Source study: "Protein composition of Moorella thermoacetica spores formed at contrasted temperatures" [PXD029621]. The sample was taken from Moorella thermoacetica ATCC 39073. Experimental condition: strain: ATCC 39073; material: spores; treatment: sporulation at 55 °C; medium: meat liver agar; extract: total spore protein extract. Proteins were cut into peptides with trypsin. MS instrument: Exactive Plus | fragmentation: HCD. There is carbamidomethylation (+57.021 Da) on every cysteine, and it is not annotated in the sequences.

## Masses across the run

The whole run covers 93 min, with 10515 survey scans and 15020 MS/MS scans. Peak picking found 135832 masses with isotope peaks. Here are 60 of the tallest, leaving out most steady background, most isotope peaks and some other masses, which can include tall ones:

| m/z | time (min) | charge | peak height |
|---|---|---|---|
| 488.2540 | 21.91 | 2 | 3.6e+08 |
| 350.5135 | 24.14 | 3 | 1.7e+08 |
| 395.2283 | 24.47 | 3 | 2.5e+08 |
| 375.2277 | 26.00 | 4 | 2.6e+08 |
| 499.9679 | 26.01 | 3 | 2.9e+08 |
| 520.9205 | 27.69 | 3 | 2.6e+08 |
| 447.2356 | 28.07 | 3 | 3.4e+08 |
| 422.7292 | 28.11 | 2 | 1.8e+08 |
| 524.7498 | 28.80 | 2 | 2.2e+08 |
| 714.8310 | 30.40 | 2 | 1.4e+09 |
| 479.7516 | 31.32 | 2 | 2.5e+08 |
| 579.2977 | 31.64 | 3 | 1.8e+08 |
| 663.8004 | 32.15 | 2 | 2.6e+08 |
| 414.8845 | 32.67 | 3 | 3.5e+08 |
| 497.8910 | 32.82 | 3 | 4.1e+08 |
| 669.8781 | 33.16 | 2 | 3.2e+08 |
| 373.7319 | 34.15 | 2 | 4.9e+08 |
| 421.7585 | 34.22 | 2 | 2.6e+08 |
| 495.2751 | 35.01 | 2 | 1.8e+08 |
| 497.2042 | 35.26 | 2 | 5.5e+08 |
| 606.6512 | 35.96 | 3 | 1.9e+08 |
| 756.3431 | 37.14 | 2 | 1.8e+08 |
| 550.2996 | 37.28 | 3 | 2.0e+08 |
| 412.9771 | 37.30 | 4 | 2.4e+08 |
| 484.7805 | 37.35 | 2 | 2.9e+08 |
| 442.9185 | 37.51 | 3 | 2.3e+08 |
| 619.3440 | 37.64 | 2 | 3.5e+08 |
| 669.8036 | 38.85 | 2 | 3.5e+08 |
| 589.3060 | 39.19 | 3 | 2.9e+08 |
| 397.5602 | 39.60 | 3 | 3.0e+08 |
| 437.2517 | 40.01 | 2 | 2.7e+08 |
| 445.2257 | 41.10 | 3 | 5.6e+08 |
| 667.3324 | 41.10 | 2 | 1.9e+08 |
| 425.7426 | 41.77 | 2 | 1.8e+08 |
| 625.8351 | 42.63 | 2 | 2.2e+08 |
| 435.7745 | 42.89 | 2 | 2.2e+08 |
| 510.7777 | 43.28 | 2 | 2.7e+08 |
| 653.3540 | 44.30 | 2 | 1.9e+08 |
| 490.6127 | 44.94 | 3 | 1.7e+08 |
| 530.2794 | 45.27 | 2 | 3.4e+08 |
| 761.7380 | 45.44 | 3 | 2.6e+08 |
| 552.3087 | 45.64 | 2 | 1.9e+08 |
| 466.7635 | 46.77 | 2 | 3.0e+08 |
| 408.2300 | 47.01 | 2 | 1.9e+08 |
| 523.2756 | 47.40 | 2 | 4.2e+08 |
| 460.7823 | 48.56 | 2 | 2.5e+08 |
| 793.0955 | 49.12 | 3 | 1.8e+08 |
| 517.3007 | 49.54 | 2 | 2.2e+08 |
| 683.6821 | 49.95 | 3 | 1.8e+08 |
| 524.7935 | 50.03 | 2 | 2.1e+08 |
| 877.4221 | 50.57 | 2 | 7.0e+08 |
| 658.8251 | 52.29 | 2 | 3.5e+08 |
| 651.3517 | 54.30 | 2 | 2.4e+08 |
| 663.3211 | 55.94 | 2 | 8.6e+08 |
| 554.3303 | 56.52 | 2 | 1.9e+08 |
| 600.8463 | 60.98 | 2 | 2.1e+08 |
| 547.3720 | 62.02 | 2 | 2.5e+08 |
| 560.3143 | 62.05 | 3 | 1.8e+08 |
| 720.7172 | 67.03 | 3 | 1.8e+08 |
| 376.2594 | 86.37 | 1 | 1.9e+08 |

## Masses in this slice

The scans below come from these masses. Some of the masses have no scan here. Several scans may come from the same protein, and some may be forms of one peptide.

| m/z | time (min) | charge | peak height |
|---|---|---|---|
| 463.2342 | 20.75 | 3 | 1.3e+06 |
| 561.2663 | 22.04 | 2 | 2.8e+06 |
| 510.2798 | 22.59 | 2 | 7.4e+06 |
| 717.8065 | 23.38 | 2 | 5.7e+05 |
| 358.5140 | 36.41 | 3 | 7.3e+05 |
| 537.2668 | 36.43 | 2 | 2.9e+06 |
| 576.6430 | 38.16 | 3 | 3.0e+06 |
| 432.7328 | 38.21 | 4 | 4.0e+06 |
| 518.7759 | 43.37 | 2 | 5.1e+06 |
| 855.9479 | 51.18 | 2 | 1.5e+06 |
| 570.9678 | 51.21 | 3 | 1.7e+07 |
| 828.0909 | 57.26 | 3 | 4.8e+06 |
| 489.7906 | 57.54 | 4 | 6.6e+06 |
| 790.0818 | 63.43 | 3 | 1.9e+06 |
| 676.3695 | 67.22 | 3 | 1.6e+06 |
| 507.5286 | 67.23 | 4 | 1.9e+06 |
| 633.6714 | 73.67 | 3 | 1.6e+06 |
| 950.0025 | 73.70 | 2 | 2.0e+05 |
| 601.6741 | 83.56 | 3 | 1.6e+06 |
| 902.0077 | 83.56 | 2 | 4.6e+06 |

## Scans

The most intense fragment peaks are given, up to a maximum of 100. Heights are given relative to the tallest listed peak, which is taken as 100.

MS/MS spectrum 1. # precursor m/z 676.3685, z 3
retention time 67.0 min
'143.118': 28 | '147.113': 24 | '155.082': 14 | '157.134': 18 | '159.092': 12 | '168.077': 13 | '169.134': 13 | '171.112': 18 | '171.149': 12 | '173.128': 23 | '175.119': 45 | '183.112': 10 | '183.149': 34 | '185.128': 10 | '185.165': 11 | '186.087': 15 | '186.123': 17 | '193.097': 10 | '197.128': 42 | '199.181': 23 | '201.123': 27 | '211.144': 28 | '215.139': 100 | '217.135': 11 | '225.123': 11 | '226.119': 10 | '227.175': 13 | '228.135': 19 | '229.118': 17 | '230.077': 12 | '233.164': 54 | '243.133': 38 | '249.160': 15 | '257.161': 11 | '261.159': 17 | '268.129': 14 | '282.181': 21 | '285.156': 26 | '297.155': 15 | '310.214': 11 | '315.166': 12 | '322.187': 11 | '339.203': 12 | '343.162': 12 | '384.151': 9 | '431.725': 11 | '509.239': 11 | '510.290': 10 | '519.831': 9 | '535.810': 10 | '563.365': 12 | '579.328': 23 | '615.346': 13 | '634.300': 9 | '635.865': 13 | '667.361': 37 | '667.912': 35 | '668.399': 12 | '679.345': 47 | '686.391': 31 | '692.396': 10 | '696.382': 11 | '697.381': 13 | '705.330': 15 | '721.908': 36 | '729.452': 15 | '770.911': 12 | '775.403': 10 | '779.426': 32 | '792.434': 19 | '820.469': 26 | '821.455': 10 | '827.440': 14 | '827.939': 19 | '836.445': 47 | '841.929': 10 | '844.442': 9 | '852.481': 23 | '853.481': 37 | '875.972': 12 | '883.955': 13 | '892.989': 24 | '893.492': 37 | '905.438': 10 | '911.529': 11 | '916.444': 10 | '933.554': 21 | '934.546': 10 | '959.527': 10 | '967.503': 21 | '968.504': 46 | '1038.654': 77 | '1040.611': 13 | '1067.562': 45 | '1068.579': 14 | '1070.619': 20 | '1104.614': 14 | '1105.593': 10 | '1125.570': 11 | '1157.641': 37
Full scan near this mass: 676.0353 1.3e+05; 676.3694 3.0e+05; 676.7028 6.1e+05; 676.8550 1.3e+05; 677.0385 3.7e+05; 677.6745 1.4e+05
Sequences that fit:
1. EIINDATISHLQELFRK (0.99)
Protein: Isoleucine--tRNA ligase (ileS, Q2RK59)
Annotated peaks: y1 +K at 147.11 | y4 +LFR at 563.37 | y6 +QE at 820.47 | y7 +L at 933.55 | y8 +H at 1070.62 | y8++ at 535.81 | y9 +S at 1157.64 | y9++ at 579.33 | y10++ +I at 635.87 | y11++ +T at 686.39 | y12++ +A at 721.91 | y13++ +D at 779.43 | y14++ +N at 836.45 | y15++ +I at 892.99 | b2 +EI at 243.13 | y3-NH3++ at 217.14 | y13-NH3++ at 770.91 | y14-H2O++ at 827.44 | y14-NH3++ at 827.94 | b2-H2O at 225.12 | a2 at 215.14 | internal IND at 343.16 | y15++ isotope at 893.49

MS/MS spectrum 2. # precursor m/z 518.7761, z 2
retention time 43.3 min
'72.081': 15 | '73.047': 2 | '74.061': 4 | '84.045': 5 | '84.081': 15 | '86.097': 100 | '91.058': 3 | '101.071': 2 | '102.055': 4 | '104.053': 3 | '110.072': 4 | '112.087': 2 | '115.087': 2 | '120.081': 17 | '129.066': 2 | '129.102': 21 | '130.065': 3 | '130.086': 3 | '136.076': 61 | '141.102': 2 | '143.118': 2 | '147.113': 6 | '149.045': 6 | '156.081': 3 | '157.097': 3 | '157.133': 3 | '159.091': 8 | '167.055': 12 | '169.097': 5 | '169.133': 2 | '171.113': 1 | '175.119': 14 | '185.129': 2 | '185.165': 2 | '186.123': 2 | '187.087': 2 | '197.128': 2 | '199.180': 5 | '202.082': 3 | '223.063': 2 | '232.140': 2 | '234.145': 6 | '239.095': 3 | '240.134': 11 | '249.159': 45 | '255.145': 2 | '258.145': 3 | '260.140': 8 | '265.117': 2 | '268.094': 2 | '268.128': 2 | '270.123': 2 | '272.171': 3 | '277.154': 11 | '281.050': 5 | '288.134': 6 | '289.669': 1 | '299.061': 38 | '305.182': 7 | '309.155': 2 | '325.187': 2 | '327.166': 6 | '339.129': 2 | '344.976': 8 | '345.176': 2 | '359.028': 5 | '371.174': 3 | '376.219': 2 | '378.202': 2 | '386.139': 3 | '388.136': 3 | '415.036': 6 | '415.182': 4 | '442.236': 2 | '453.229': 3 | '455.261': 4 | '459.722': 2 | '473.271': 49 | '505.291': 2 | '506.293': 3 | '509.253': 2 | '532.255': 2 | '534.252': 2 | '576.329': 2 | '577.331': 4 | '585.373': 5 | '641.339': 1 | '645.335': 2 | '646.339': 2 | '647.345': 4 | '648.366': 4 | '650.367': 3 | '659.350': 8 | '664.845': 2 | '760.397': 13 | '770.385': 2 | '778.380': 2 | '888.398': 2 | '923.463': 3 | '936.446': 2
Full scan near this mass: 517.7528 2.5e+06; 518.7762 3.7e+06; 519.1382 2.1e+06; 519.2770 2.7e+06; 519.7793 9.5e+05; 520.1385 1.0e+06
Sequences that fit:
1. LYTWPAASK (0.99)
Protein: Isoleucine--tRNA ligase (ileS, Q2RK59)
Annotated peaks: y1 +K at 147.11 | y2 +S at 234.15 | y3 +A at 305.18 | y4 +A at 376.22 | y5 +P at 473.27 | y6 +W at 659.35 | y7 +T at 760.40 | y8 +Y at 923.46 | b2 +LY at 277.15 | b3 +T at 378.20 | y1-H2O at 129.10 | y1-NH3 at 130.09 | y5-H2O at 455.26 | y6-H2O at 641.34 | y8-H2O++ at 453.23 | a2 at 249.16 | internal PA-CO at 141.10 | internal PA at 169.10 | internal PAA at 240.13 | internal TW-CO at 260.14 | internal YT at 265.12 | internal TW-H2O at 270.12 | internal TW at 288.13 | internal PAAS at 327.17 | immonium T at 74.06 | immonium K-NH3 at 84.08 | immonium L/I at 86.10 | immonium Y at 136.08 | immonium W at 159.09

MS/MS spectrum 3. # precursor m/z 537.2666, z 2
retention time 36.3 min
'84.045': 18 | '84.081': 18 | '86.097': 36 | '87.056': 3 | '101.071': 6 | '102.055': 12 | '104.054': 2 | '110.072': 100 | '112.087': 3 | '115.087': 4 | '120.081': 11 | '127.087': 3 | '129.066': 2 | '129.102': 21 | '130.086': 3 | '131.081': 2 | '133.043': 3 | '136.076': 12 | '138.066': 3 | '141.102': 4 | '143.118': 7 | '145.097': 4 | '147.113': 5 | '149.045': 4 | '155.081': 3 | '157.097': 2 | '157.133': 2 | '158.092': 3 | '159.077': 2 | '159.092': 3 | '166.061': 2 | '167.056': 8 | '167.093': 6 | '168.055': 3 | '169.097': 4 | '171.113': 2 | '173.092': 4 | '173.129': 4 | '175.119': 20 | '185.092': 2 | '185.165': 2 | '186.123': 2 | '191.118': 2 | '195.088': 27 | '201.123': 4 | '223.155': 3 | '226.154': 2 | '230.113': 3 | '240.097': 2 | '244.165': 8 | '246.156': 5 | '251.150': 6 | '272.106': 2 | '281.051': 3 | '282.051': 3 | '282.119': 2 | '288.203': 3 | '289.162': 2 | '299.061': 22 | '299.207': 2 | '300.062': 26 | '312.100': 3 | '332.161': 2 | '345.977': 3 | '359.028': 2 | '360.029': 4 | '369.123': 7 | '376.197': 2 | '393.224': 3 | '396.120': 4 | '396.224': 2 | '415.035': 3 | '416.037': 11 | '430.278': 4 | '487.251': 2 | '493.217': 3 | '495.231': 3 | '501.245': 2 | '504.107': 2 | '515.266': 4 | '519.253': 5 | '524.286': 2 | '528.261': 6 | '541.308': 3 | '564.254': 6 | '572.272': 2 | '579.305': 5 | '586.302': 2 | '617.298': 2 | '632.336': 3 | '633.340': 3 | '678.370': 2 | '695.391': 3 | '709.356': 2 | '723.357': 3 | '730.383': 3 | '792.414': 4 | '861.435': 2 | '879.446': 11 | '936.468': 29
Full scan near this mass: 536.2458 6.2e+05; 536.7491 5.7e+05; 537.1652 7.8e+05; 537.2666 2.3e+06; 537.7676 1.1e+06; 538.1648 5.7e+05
Sequences that fit:
1. HGSNVWFAR (0.99)
Protein: Isoleucine--tRNA ligase (ileS, Q2RK59)
Annotated peaks: y1 +R at 175.12 | y2 +A at 246.16 | y3 +F at 393.22 | y4 +W at 579.31 | y5 +V at 678.37 | y6 +N at 792.41 | y7 +S at 879.45 | y8 +G at 936.47 | b2 +HG at 195.09 | b3 +S at 282.12 | b5 +NV at 495.23 | y1-NH3 at 158.09 | y3-NH3 at 376.20 | y7-H2O at 861.44 | a2 at 167.09 | p-H2O++ at 528.26 | immonium N at 87.06 | immonium H at 110.07 | immonium R-NH3 at 112.09 | immonium F at 120.08 | immonium W at 159.09

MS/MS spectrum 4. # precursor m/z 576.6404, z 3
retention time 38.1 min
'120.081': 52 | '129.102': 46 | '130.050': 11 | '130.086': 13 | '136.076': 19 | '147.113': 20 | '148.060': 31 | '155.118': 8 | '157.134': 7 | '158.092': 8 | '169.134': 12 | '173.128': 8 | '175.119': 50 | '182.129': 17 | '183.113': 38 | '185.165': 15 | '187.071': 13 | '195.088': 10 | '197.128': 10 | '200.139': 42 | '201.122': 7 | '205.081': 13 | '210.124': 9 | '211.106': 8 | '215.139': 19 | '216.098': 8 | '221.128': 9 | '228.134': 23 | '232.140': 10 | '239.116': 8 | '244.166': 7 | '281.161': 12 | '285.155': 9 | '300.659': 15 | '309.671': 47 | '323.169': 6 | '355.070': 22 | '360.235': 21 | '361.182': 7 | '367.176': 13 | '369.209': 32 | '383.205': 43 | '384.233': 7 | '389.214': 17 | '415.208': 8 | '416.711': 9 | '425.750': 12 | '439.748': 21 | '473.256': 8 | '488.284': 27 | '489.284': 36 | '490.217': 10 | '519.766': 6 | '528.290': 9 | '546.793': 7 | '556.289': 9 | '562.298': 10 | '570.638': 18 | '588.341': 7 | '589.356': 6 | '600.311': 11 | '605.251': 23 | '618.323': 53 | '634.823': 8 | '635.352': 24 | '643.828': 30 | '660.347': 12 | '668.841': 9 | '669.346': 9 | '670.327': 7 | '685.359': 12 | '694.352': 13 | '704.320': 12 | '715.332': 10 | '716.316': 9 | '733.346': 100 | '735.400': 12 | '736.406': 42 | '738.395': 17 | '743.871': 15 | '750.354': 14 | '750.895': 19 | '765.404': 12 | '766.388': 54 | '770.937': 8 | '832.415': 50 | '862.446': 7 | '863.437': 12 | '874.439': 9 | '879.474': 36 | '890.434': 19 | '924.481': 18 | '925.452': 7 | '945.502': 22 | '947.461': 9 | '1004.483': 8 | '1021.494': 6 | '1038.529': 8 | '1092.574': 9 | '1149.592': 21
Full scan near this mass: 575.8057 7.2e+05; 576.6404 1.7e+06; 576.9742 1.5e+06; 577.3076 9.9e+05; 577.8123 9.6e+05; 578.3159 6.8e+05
Sequences that fit:
1. QVLTHGFLVDEEGRK (0.99)
Protein: Isoleucine--tRNA ligase (ileS, Q2RK59)
Annotated peaks: y1 +K at 147.11 | y3 +GR at 360.24 | y4 +E at 489.28 | y5 +E at 618.32 | y6 +D at 733.35 | y6++ at 367.18 | y7 +V at 832.42 | y7++ at 416.71 | y8 +L at 945.50 | y8++ at 473.26 | y9 +F at 1092.57 | y9++ at 546.79 | y10 +G at 1149.59 | y11++ +H at 643.83 | y12++ +T at 694.35 | y13++ +L at 750.90 | b2 +QV at 228.13 | y1-H2O at 129.10 | y1-NH3 at 130.09 | y5-H2O at 600.31 | y5-H2O++ at 300.66 | y6-H2O at 715.33 | y6-NH3 at 716.32 | y11-H2O++ at 634.82 | b2-H2O at 210.12 | b2-NH3 at 211.11 | b5-NH3 at 562.30 | b5-H2O++ at 281.16 | b6-H2O++ at 309.67 | b7-H2O at 765.40 | b7-NH3 at 766.39 | b7-H2O++ at 383.21 | b8-NH3 at 879.47 | b8-H2O++ at 439.75 | a2 at 200.14 | p-H2O+++ at 570.64 | internal EG at 187.07 | internal HG at 195.09 | internal LT-H2O at 197.13 | internal LT at 215.14 | internal TH at 239.12 | immonium F at 120.08

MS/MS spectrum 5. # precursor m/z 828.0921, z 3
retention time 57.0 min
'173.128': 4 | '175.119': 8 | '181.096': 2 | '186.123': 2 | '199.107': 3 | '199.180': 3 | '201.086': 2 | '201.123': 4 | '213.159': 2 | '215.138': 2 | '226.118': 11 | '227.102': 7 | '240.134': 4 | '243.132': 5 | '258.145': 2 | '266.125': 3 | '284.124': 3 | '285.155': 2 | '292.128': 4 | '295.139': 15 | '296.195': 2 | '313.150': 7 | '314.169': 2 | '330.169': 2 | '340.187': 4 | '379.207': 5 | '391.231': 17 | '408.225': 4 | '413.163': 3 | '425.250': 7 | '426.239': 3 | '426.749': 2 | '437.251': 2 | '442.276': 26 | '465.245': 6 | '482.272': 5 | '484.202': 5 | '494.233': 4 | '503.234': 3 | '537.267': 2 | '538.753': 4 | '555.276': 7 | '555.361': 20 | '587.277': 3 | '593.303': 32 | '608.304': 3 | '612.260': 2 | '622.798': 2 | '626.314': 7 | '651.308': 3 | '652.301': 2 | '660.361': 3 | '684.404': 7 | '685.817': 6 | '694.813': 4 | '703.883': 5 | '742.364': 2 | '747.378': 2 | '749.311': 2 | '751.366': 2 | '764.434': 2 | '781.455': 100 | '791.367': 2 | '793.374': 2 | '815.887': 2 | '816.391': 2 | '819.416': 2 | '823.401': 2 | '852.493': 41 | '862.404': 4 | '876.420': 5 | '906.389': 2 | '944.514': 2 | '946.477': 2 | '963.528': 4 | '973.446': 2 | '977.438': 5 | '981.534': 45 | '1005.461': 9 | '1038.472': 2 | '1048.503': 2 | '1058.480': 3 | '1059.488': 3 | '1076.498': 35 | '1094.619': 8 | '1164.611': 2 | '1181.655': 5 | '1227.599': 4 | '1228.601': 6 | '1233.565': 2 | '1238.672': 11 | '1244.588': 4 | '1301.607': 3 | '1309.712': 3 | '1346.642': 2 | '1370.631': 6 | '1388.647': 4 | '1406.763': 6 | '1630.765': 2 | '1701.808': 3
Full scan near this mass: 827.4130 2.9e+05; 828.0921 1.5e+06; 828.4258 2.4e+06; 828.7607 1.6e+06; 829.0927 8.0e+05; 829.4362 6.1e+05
Sequences that fit:
1. VDLHQPGEEAPAGSLEAPELPGLR (0.99)
Protein: Isoleucine--tRNA ligase (ileS, Q2RK59)
Annotated peaks: y1 +R at 175.12 | y4 +PGL at 442.28 | y5 +L at 555.36 | y6 +E at 684.40 | y7 +P at 781.46 | y7++ at 391.23 | y8 +A at 852.49 | y8++ at 426.75 | y9 +E at 981.53 | y10 +L at 1094.62 | y11 +S at 1181.66 | y12 +G at 1238.67 | y13 +A at 1309.71 | y14 +P at 1406.76 | y14++ at 703.88 | b4 at 465.25 | b5 +Q at 593.30 | b7 +PG at 747.38 | b8 +E at 876.42 | b9 +E at 1005.46 | b9++ at 503.23 | b10 +A at 1076.50 | b10++ at 538.75 | b11++ +P at 587.28 | b12 +A at 1244.59 | b12++ at 622.80 | b13 +G at 1301.61 | b13++ at 651.31 | b14 +S at 1388.65 | b15++ +L at 751.37 | b16 +E at 1630.77 | b16++ at 815.89 | b17 +A at 1701.81 | y4-NH3 at 425.25 | y7-NH3 at 764.43 | y9-H2O at 963.53 | b9-H2O++ at 494.23 | b10-H2O at 1058.48 | b14-H2O at 1370.63 | b14-H2O++ at 685.82 | b15-H2O++ at 742.36 | a4 at 437.25 | a10 at 1048.50 | internal SL-CO at 173.13 | internal PE-CO at 199.11 | internal EA at 201.09 | internal SL at 201.12 | internal LE-CO at 215.14 | internal QP at 226.12 | internal PE at 227.10 | internal APA at 240.13 | internal LE at 243.13 | internal GSL at 258.15 | internal HQ at 266.13 | internal PGE at 284.12 | internal PAGS at 313.15 | internal LEA at 314.17 | internal PEL at 340.19 | internal LHQ at 379.21 | internal PGEE at 413.16 | internal PGEEA at 484.20 | internal PAGSLE at 555.28 | b16++ isotope at 816.39 | b10-H2O isotope at 1059.49

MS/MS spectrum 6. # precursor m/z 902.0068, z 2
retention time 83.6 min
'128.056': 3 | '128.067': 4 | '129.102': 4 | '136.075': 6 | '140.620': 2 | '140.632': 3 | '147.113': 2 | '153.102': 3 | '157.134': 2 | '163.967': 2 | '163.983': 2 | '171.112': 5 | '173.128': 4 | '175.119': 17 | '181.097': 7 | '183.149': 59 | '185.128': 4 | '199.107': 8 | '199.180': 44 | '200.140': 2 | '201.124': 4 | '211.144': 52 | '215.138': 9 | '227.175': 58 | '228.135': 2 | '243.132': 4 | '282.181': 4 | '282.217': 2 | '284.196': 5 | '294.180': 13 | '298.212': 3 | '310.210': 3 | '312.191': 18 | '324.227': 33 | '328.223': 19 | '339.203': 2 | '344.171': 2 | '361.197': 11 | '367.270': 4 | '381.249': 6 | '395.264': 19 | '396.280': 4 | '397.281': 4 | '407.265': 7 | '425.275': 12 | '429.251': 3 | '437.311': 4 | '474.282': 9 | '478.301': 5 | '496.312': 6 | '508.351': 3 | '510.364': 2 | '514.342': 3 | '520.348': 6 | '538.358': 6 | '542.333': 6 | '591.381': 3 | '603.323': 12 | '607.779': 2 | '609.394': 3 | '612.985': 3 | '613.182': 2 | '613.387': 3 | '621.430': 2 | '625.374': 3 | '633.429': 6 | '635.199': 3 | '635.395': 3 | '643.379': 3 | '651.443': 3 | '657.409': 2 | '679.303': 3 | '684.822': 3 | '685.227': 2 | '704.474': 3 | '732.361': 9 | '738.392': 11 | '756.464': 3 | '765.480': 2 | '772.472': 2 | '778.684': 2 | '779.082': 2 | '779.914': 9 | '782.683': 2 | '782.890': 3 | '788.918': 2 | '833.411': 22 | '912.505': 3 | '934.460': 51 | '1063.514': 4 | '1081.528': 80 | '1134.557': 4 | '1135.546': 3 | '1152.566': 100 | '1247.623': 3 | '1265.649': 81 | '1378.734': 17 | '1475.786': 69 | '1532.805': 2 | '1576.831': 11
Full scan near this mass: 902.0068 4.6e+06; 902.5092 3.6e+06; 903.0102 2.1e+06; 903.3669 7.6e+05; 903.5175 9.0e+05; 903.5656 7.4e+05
Sequences that fit:
1. LLTPILAFTTEEIWR (0.99)
Protein: Isoleucine--tRNA ligase (ileS, Q2RK59)
Annotated peaks: y1 +R at 175.12 | y2 +W at 361.20 | y3 +I at 474.28 | y4 +E at 603.32 | y5 +E at 732.36 | y6 +T at 833.41 | y7 +T at 934.46 | y8 +F at 1081.53 | y9 +A at 1152.57 | y10 +L at 1265.65 | y11 +I at 1378.73 | y12 +P at 1475.79 | y12++ at 738.39 | y13 +T at 1576.83 | y13++ at 788.92 | b2 +LL at 227.18 | b3 +T at 328.22 | b4 +P at 425.28 | b5 +I at 538.36 | b6 +L at 651.44 | y2-NH3 at 344.17 | y8-H2O at 1063.51 | y9-H2O at 1134.56 | y9-NH3 at 1135.55 | y13-H2O++ at 779.91 | b3-H2O at 310.21 | b4-H2O at 407.27 | b5-H2O at 520.35 | b6-H2O at 633.43 | b7-H2O at 704.47 | a2 at 199.18 | a4 at 397.28 | a5 at 510.36 | internal LA-CO at 157.13 | internal TP-CO at 171.11 | internal TP-H2O at 181.10 | internal PI-CO at 183.15 | internal LA at 185.13 | internal TP at 199.11 | internal PI at 211.14 | internal LT at 215.14 | internal EI at 243.13 | internal LTP-H2O at 294.18 | internal ILA at 298.21 | internal LTP at 312.19 | internal PIL at 324.23 | internal PILA at 395.26 | internal PILAF at 542.33 | internal PILAFT at 643.38

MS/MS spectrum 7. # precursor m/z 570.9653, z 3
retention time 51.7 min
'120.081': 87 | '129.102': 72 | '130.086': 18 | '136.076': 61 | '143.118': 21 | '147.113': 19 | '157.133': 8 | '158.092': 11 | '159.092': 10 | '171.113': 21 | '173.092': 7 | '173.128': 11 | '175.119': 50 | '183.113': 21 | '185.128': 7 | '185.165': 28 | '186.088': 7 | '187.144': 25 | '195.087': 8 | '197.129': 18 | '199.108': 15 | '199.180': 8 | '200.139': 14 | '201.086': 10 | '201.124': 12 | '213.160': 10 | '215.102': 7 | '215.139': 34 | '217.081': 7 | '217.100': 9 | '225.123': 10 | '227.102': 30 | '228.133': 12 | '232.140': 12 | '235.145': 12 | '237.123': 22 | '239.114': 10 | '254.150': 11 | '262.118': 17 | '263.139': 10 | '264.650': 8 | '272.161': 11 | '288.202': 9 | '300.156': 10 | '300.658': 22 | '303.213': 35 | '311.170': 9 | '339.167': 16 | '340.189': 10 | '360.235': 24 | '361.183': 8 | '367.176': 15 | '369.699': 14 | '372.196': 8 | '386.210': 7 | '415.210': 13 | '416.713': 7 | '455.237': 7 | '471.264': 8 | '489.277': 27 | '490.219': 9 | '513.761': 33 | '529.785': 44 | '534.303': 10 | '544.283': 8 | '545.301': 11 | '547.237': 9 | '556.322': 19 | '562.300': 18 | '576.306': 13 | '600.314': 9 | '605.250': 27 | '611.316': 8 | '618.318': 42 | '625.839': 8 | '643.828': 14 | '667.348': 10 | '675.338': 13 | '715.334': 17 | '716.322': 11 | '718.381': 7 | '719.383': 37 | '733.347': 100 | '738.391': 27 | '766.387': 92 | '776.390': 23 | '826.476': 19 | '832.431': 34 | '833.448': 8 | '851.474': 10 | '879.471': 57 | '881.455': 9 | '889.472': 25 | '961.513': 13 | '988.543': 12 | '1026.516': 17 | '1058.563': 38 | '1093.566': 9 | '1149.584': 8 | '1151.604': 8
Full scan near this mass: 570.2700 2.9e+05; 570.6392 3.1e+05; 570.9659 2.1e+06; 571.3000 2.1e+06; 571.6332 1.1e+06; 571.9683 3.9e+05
Against scan 4, this peptide measures about 17.03 Da lighter. The peaks in common include that scan's y3, y4, y5, y6, y6++, y7++, y10 and y11++.
Sequences that fit:
1. (pyro)-QVLTHGFLVDEEGRK (0.99)
Protein: Isoleucine--tRNA ligase (ileS, Q2RK59)
Annotated peaks: y1 +K at 147.11 | y2 +R at 303.21 | y3 +G at 360.24 | y4 +E at 489.28 | y5 +E at 618.32 | y6 +D at 733.35 | y6++ at 367.18 | y7++ +V at 416.71 | y10 +GFL at 1149.58 | y11++ +H at 643.83 | b5 at 562.30 | b7 +GF at 766.39 | b8 +L at 879.47 | b10 +VD at 1093.57 | y1-H2O at 129.10 | y1-NH3 at 130.09 | y4-H2O at 471.26 | y5-H2O at 600.31 | y5-H2O++ at 300.66 | y6-H2O at 715.33 | y6-NH3 at 716.32 | b5-H2O at 544.28 | b9-NH3 at 961.51 | a2 at 183.11 | a5 at 534.30 | a7 at 738.39 | a8 at 851.47 | internal HGFL at 455.24 | immonium F at 120.08

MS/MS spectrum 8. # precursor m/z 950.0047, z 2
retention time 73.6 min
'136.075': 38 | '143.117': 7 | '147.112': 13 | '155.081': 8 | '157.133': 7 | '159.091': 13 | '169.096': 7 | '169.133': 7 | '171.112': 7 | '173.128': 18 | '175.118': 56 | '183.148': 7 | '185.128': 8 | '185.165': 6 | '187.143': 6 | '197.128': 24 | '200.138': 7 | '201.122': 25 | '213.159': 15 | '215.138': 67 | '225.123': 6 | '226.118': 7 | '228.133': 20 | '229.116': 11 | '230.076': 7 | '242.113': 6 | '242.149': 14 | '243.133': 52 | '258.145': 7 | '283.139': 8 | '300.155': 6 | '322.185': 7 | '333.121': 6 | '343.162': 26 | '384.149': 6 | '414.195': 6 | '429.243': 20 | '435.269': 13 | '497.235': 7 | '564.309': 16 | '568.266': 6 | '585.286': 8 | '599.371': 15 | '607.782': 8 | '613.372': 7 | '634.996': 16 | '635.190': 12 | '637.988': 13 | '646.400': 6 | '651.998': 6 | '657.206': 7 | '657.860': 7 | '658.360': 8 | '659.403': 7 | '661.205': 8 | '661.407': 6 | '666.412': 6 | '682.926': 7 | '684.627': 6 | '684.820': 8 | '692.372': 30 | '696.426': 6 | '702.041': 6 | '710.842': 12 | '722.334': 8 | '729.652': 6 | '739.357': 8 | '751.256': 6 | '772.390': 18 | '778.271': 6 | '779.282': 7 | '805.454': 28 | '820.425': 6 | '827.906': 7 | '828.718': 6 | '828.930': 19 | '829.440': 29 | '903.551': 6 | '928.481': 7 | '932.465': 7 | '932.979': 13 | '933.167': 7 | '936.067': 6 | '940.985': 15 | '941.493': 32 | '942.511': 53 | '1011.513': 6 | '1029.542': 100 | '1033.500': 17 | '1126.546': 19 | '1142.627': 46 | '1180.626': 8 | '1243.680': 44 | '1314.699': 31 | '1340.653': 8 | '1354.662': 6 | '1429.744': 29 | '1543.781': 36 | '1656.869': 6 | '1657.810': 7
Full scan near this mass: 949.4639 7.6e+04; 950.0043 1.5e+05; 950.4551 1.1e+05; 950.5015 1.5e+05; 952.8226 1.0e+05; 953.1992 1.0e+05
Compared with scan 1, the neutral mass is about 128.09 Da lighter. The peaks in common include scan 1's b2. Moved by the same mass: scan 1's y4 to 435.27 (y3 here), y6 to 692.37 (y5 here), y7 to 805.45 (y6 here), y8 to 942.51 (y7 here), y9 to 1029.54 (y8 here).
Sequences that fit:
1. EIINDATISHLQELFR (0.99)
Protein: Isoleucine--tRNA ligase (ileS, Q2RK59)
Annotated peaks: y1 +R at 175.12 | y2 +F at 322.19 | y3 +L at 435.27 | y4 +E at 564.31 | y5 +Q at 692.37 | y6 +L at 805.45 | y7 +H at 942.51 | y8 +S at 1029.54 | y9 +I at 1142.63 | y10 +T at 1243.68 | y11 +A at 1314.70 | y11++ at 657.86 | y12 +D at 1429.74 | y13 +N at 1543.78 | y13++ at 772.39 | y14 +I at 1656.87 | y14++ at 828.93 | b2 +EI at 243.13 | b5 +IND at 585.29 | y14-NH3++ at 820.43 | b2-H2O at 225.12 | b5-NH3 at 568.27 | b7-H2O at 739.36 | a2 at 215.14 | p-H2O++ at 940.99 | p-NH3++ at 941.49 | internal IS-CO at 173.13 | internal IN-CO at 200.14 | internal IS at 201.12 | internal IN at 228.13 | internal ND at 230.08 | internal LQ at 242.15 | internal IND at 343.16 | internal INDA at 414.20 | y11++ isotope at 658.36

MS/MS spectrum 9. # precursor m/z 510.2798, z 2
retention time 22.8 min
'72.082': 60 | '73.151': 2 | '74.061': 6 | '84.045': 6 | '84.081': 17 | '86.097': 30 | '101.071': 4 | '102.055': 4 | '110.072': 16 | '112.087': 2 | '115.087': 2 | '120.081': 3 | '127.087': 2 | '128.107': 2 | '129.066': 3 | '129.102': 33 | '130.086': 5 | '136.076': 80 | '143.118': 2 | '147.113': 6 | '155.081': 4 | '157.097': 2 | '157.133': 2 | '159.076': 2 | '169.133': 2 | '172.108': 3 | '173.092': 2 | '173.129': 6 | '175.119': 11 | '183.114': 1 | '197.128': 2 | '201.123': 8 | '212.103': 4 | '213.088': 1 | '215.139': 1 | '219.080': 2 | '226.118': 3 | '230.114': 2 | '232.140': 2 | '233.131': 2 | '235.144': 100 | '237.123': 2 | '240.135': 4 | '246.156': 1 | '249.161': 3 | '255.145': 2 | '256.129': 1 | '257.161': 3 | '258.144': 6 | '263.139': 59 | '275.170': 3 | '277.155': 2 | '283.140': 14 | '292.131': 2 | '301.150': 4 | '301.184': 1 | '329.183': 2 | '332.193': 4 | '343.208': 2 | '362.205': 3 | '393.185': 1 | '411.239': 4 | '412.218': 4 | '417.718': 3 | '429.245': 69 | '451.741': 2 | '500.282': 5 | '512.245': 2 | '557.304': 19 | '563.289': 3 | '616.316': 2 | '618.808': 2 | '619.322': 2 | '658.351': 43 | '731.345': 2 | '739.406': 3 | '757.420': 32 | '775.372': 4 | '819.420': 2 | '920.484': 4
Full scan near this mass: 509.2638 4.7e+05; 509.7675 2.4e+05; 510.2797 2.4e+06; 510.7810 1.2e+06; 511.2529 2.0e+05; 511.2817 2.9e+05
Sequences that fit:
1. VYVTGAPGQK (0.99)
Protein: Isoleucine--tRNA ligase (ileS, Q2RK59)
Annotated peaks: y1 +K at 147.11 | y2 +Q at 275.17 | y3 +G at 332.19 | y4 +P at 429.25 | y5 +A at 500.28 | y6 +G at 557.30 | y7 +T at 658.35 | y8 +V at 757.42 | y9 +Y at 920.48 | b2 +VY at 263.14 | b3 +V at 362.21 | y1-H2O at 129.10 | y1-NH3 at 130.09 | y2-H2O at 257.16 | y2-NH3 at 258.14 | y4-NH3 at 412.22 | y8-H2O at 739.41 | y9-H2O++ at 451.74 | a2 at 235.14 | internal PG-CO at 127.09 | internal GA at 129.07 | internal PG at 155.08 | internal TG at 159.08 | internal VT-CO at 173.13 | internal VT-H2O at 183.11 | internal VT at 201.12 | internal TGA-H2O at 212.10 | internal GAP at 226.12 | internal TGA at 230.11 | internal PGQ at 283.14 | internal VTGA at 329.18 | immonium V at 72.08 | immonium T at 74.06 | immonium Q-NH3 at 84.05 | immonium K-NH3 at 84.08 | immonium Q at 101.07 | immonium Y at 136.08

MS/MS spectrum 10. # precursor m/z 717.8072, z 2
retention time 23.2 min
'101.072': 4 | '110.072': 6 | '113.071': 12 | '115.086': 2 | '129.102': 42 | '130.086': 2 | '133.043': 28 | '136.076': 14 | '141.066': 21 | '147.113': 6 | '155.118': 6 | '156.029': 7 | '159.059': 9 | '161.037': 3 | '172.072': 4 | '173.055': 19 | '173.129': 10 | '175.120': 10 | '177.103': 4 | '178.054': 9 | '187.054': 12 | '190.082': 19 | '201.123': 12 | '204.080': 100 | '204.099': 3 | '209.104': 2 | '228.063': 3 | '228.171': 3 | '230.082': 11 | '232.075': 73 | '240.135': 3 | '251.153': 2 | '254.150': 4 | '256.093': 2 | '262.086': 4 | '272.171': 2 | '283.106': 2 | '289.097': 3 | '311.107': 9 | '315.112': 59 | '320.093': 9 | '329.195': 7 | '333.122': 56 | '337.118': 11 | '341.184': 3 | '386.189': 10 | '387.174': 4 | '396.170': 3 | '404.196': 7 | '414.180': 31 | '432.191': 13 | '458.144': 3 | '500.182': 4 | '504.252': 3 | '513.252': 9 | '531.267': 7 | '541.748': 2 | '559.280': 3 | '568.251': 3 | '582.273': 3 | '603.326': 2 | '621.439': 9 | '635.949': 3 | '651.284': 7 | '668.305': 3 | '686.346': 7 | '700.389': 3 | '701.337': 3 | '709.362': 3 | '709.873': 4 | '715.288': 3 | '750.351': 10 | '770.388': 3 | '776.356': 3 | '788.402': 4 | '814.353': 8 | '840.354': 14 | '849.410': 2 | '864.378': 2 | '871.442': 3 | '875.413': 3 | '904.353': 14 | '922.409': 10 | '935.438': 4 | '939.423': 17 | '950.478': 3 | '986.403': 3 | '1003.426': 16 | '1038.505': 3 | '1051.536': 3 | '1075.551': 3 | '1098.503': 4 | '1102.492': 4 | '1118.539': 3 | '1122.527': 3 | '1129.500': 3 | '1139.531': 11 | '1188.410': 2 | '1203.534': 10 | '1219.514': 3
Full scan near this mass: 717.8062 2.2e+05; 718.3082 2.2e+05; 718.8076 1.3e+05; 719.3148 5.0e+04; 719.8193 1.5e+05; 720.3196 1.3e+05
Sequences that fit:
1. CATVVKEM(ox)YM(ox)NG (0.99)
Protein: Isoleucine--tRNA ligase (ileS, Q2RK59)
Annotated peaks: y2 +NG at 190.08 | y3 +M(ox) at 337.12 | y4 +Y at 500.18 | y7 +KEM(ox) at 904.35 | y8 +V at 1003.43 | y9 +V at 1102.49 | y10 +T at 1203.53 | b2 +CA at 232.08 | b3 +T at 333.12 | b4 +V at 432.19 | b5 +V at 531.27 | b7 +KE at 788.40 | b8 +M(ox) at 935.44 | b9 +Y at 1098.50 | y2-H2O at 172.07 | y2-NH3 at 173.06 | y3-NH3 at 320.09 | y7-CH4SO at 840.35 | y8-CH4SO at 939.42 | y8-NH3 at 986.40 | b3-H2O at 315.11 | b4-H2O at 414.18 | b5-H2O at 513.25 | b7-H2O at 770.39 | b7-NH3++ at 386.19 | b8-CH4SO at 871.44 | a1 at 133.04 | a2 at 204.08 | a4 at 404.20 | internal TV-CO at 173.13 | internal TV at 201.12 | internal VK at 228.17 | internal M(ox)N at 262.09 | internal M(ox)Y at 311.11 | internal M(ox)YM(ox) at 458.14 | internal VKEM(ox) at 504.25 | immonium Y at 136.08

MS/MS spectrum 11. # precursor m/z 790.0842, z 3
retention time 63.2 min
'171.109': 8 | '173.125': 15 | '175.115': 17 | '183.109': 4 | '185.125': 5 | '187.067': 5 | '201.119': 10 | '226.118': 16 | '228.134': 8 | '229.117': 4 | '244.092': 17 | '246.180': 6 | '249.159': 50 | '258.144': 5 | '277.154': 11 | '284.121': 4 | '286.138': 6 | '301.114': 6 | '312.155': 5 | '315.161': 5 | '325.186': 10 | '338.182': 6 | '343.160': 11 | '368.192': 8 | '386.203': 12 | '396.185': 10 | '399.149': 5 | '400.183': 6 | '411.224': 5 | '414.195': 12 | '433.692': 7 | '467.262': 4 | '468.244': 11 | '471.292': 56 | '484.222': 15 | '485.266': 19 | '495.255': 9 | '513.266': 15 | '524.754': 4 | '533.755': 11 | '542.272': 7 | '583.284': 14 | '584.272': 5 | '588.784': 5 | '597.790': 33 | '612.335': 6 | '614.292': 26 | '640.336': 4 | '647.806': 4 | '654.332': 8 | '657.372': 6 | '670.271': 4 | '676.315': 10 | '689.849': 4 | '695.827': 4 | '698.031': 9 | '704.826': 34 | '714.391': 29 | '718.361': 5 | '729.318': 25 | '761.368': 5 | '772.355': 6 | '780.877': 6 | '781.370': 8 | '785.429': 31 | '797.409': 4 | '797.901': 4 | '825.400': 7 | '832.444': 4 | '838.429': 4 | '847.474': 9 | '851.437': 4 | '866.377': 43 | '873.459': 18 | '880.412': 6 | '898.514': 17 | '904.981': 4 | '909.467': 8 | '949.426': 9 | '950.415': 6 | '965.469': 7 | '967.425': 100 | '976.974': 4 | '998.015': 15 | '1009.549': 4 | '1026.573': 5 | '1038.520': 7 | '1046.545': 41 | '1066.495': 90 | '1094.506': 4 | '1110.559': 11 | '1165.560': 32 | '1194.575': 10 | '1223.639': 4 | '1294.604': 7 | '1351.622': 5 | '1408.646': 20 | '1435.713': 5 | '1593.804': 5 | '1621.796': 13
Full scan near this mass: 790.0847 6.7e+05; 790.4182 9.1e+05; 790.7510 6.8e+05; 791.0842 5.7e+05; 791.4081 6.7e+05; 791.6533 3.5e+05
Sequences that fit:
1. YLPGEDDRPISVQLAGWPQVK (0.99)
Protein: Isoleucine--tRNA ligase (ileS, Q2RK59)
Annotated peaks: y2 +VK at 246.18 | y4 +PQ at 471.29 | y5 +W at 657.37 | y6 +G at 714.39 | y7 +A at 785.43 | y8 +L at 898.51 | y9 +Q at 1026.57 | y15++ at 847.47 | y16++ +D at 904.98 | y19++ +PGE at 1046.55 | y19+++ at 698.03 | b2 +YL at 277.15 | y9-NH3 at 1009.55 | a2 at 249.16 | internal PQV at 325.19 | internal PGED at 399.15

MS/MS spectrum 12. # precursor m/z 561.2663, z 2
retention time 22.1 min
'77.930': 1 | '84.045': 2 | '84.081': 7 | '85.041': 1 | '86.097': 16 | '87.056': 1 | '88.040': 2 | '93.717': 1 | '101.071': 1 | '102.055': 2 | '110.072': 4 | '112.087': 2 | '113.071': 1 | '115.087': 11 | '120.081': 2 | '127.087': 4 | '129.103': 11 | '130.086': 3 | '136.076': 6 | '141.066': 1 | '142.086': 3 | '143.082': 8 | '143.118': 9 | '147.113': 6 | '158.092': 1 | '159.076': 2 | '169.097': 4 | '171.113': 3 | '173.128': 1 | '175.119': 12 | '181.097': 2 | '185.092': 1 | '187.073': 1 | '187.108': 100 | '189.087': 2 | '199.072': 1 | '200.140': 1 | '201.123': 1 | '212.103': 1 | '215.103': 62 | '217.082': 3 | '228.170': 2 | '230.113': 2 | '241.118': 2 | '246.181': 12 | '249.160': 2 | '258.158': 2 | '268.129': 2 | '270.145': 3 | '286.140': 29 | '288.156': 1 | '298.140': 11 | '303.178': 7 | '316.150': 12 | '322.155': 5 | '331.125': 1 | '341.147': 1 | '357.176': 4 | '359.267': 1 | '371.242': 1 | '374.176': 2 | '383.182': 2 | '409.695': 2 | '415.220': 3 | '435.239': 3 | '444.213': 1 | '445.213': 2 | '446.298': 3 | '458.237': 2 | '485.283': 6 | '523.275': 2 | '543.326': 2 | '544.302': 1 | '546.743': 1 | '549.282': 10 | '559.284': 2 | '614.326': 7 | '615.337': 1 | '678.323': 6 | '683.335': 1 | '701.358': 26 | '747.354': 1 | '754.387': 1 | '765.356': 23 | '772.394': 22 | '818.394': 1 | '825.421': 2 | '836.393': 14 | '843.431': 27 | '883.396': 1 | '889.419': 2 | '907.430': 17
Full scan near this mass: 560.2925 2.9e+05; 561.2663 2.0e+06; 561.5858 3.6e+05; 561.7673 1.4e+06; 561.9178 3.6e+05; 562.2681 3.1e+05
Sequences that fit:
1. DVAASENIM(ox)R (0.99)
Protein: Isoleucine--tRNA ligase (ileS, Q2RK59)
Annotated peaks: y1 +R at 175.12 | y2 +M(ox) at 322.16 | y3 +I at 435.24 | y4 +N at 549.28 | y5 +E at 678.32 | y6 +S at 765.36 | y6++ at 383.18 | y7 +A at 836.39 | y8 +A at 907.43 | b2 +DV at 215.10 | b3 +A at 286.14 | b4 +A at 357.18 | b5 +S at 444.21 | y1-NH3 at 158.09 | y2-CH4SO at 258.16 | y3-CH4SO at 371.24 | y4-CH4SO at 485.28 | y5-CH4SO at 614.33 | y6-CH4SO at 701.36 | y6-H2O++ at 374.18 | y7-CH4SO at 772.39 | y7-H2O++ at 409.70 | y8-CH4SO at 843.43 | y8-H2O at 889.42 | y8-H2O++ at 445.21 | b3-H2O at 268.13 | a1 at 88.04 | a2 at 187.11 | internal AA-CO at 115.09 | internal AS-H2O at 141.07 | internal AA at 143.08 | internal VA-CO at 143.12 | internal AS at 159.08 | internal VA at 171.11 | internal SE-CO at 189.09 | internal SE-H2O at 199.07 | internal AAS-H2O at 212.10 | internal SE at 217.08 | internal AAS at 230.11 | internal SEN at 331.13 | immonium E-H2O at 84.05 | immonium L/I at 86.10 | immonium N at 87.06 | immonium E at 102.06 | immonium R-NH3 at 112.09

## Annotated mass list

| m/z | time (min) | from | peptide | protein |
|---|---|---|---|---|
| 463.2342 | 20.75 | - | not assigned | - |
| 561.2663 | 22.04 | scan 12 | DVAASENIM(ox)R | ileS |
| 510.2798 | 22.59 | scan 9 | VYVTGAPGQK | ileS |
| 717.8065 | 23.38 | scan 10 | CATVVKEM(ox)YM(ox)NG | ileS |
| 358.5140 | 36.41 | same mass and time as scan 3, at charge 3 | HGSNVWFAR | ileS |
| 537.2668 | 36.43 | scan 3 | HGSNVWFAR | ileS |
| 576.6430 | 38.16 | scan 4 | QVLTHGFLVDEEGRK | ileS |
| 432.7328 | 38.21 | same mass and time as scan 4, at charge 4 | QVLTHGFLVDEEGRK | ileS |
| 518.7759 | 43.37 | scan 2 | LYTWPAASK | ileS |
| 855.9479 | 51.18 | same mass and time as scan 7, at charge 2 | (pyro)-QVLTHGFLVDEEGRK | ileS |
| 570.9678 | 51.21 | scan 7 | (pyro)-QVLTHGFLVDEEGRK | ileS |
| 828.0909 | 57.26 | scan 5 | VDLHQPGEEAPAGSLEAPELPGLR | ileS |
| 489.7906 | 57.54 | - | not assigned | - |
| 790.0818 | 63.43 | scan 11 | YLPGEDDRPISVQLAGWPQVK | ileS |
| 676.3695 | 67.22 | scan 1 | EIINDATISHLQELFRK | ileS |
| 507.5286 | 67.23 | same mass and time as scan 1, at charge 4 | EIINDATISHLQELFRK | ileS |
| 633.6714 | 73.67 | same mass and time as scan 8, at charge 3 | EIINDATISHLQELFR | ileS |
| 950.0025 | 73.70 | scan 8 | EIINDATISHLQELFR | ileS |
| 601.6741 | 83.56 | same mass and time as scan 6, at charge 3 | LLTPILAFTTEEIWR | ileS |
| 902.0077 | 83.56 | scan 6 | LLTPILAFTTEEIWR | ileS |

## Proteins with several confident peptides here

- Scans 1, 2, 3, 4, 5, 6, 7, 8, 9, 10, 11 and 12: 11 peptides of Isoleucine--tRNA ligase (ileS, Q2RK59). These scans cover residues 474-499, 582-596, 631-640, 729-737, 756-791, 862-895 and 919-930 of its 930 residues.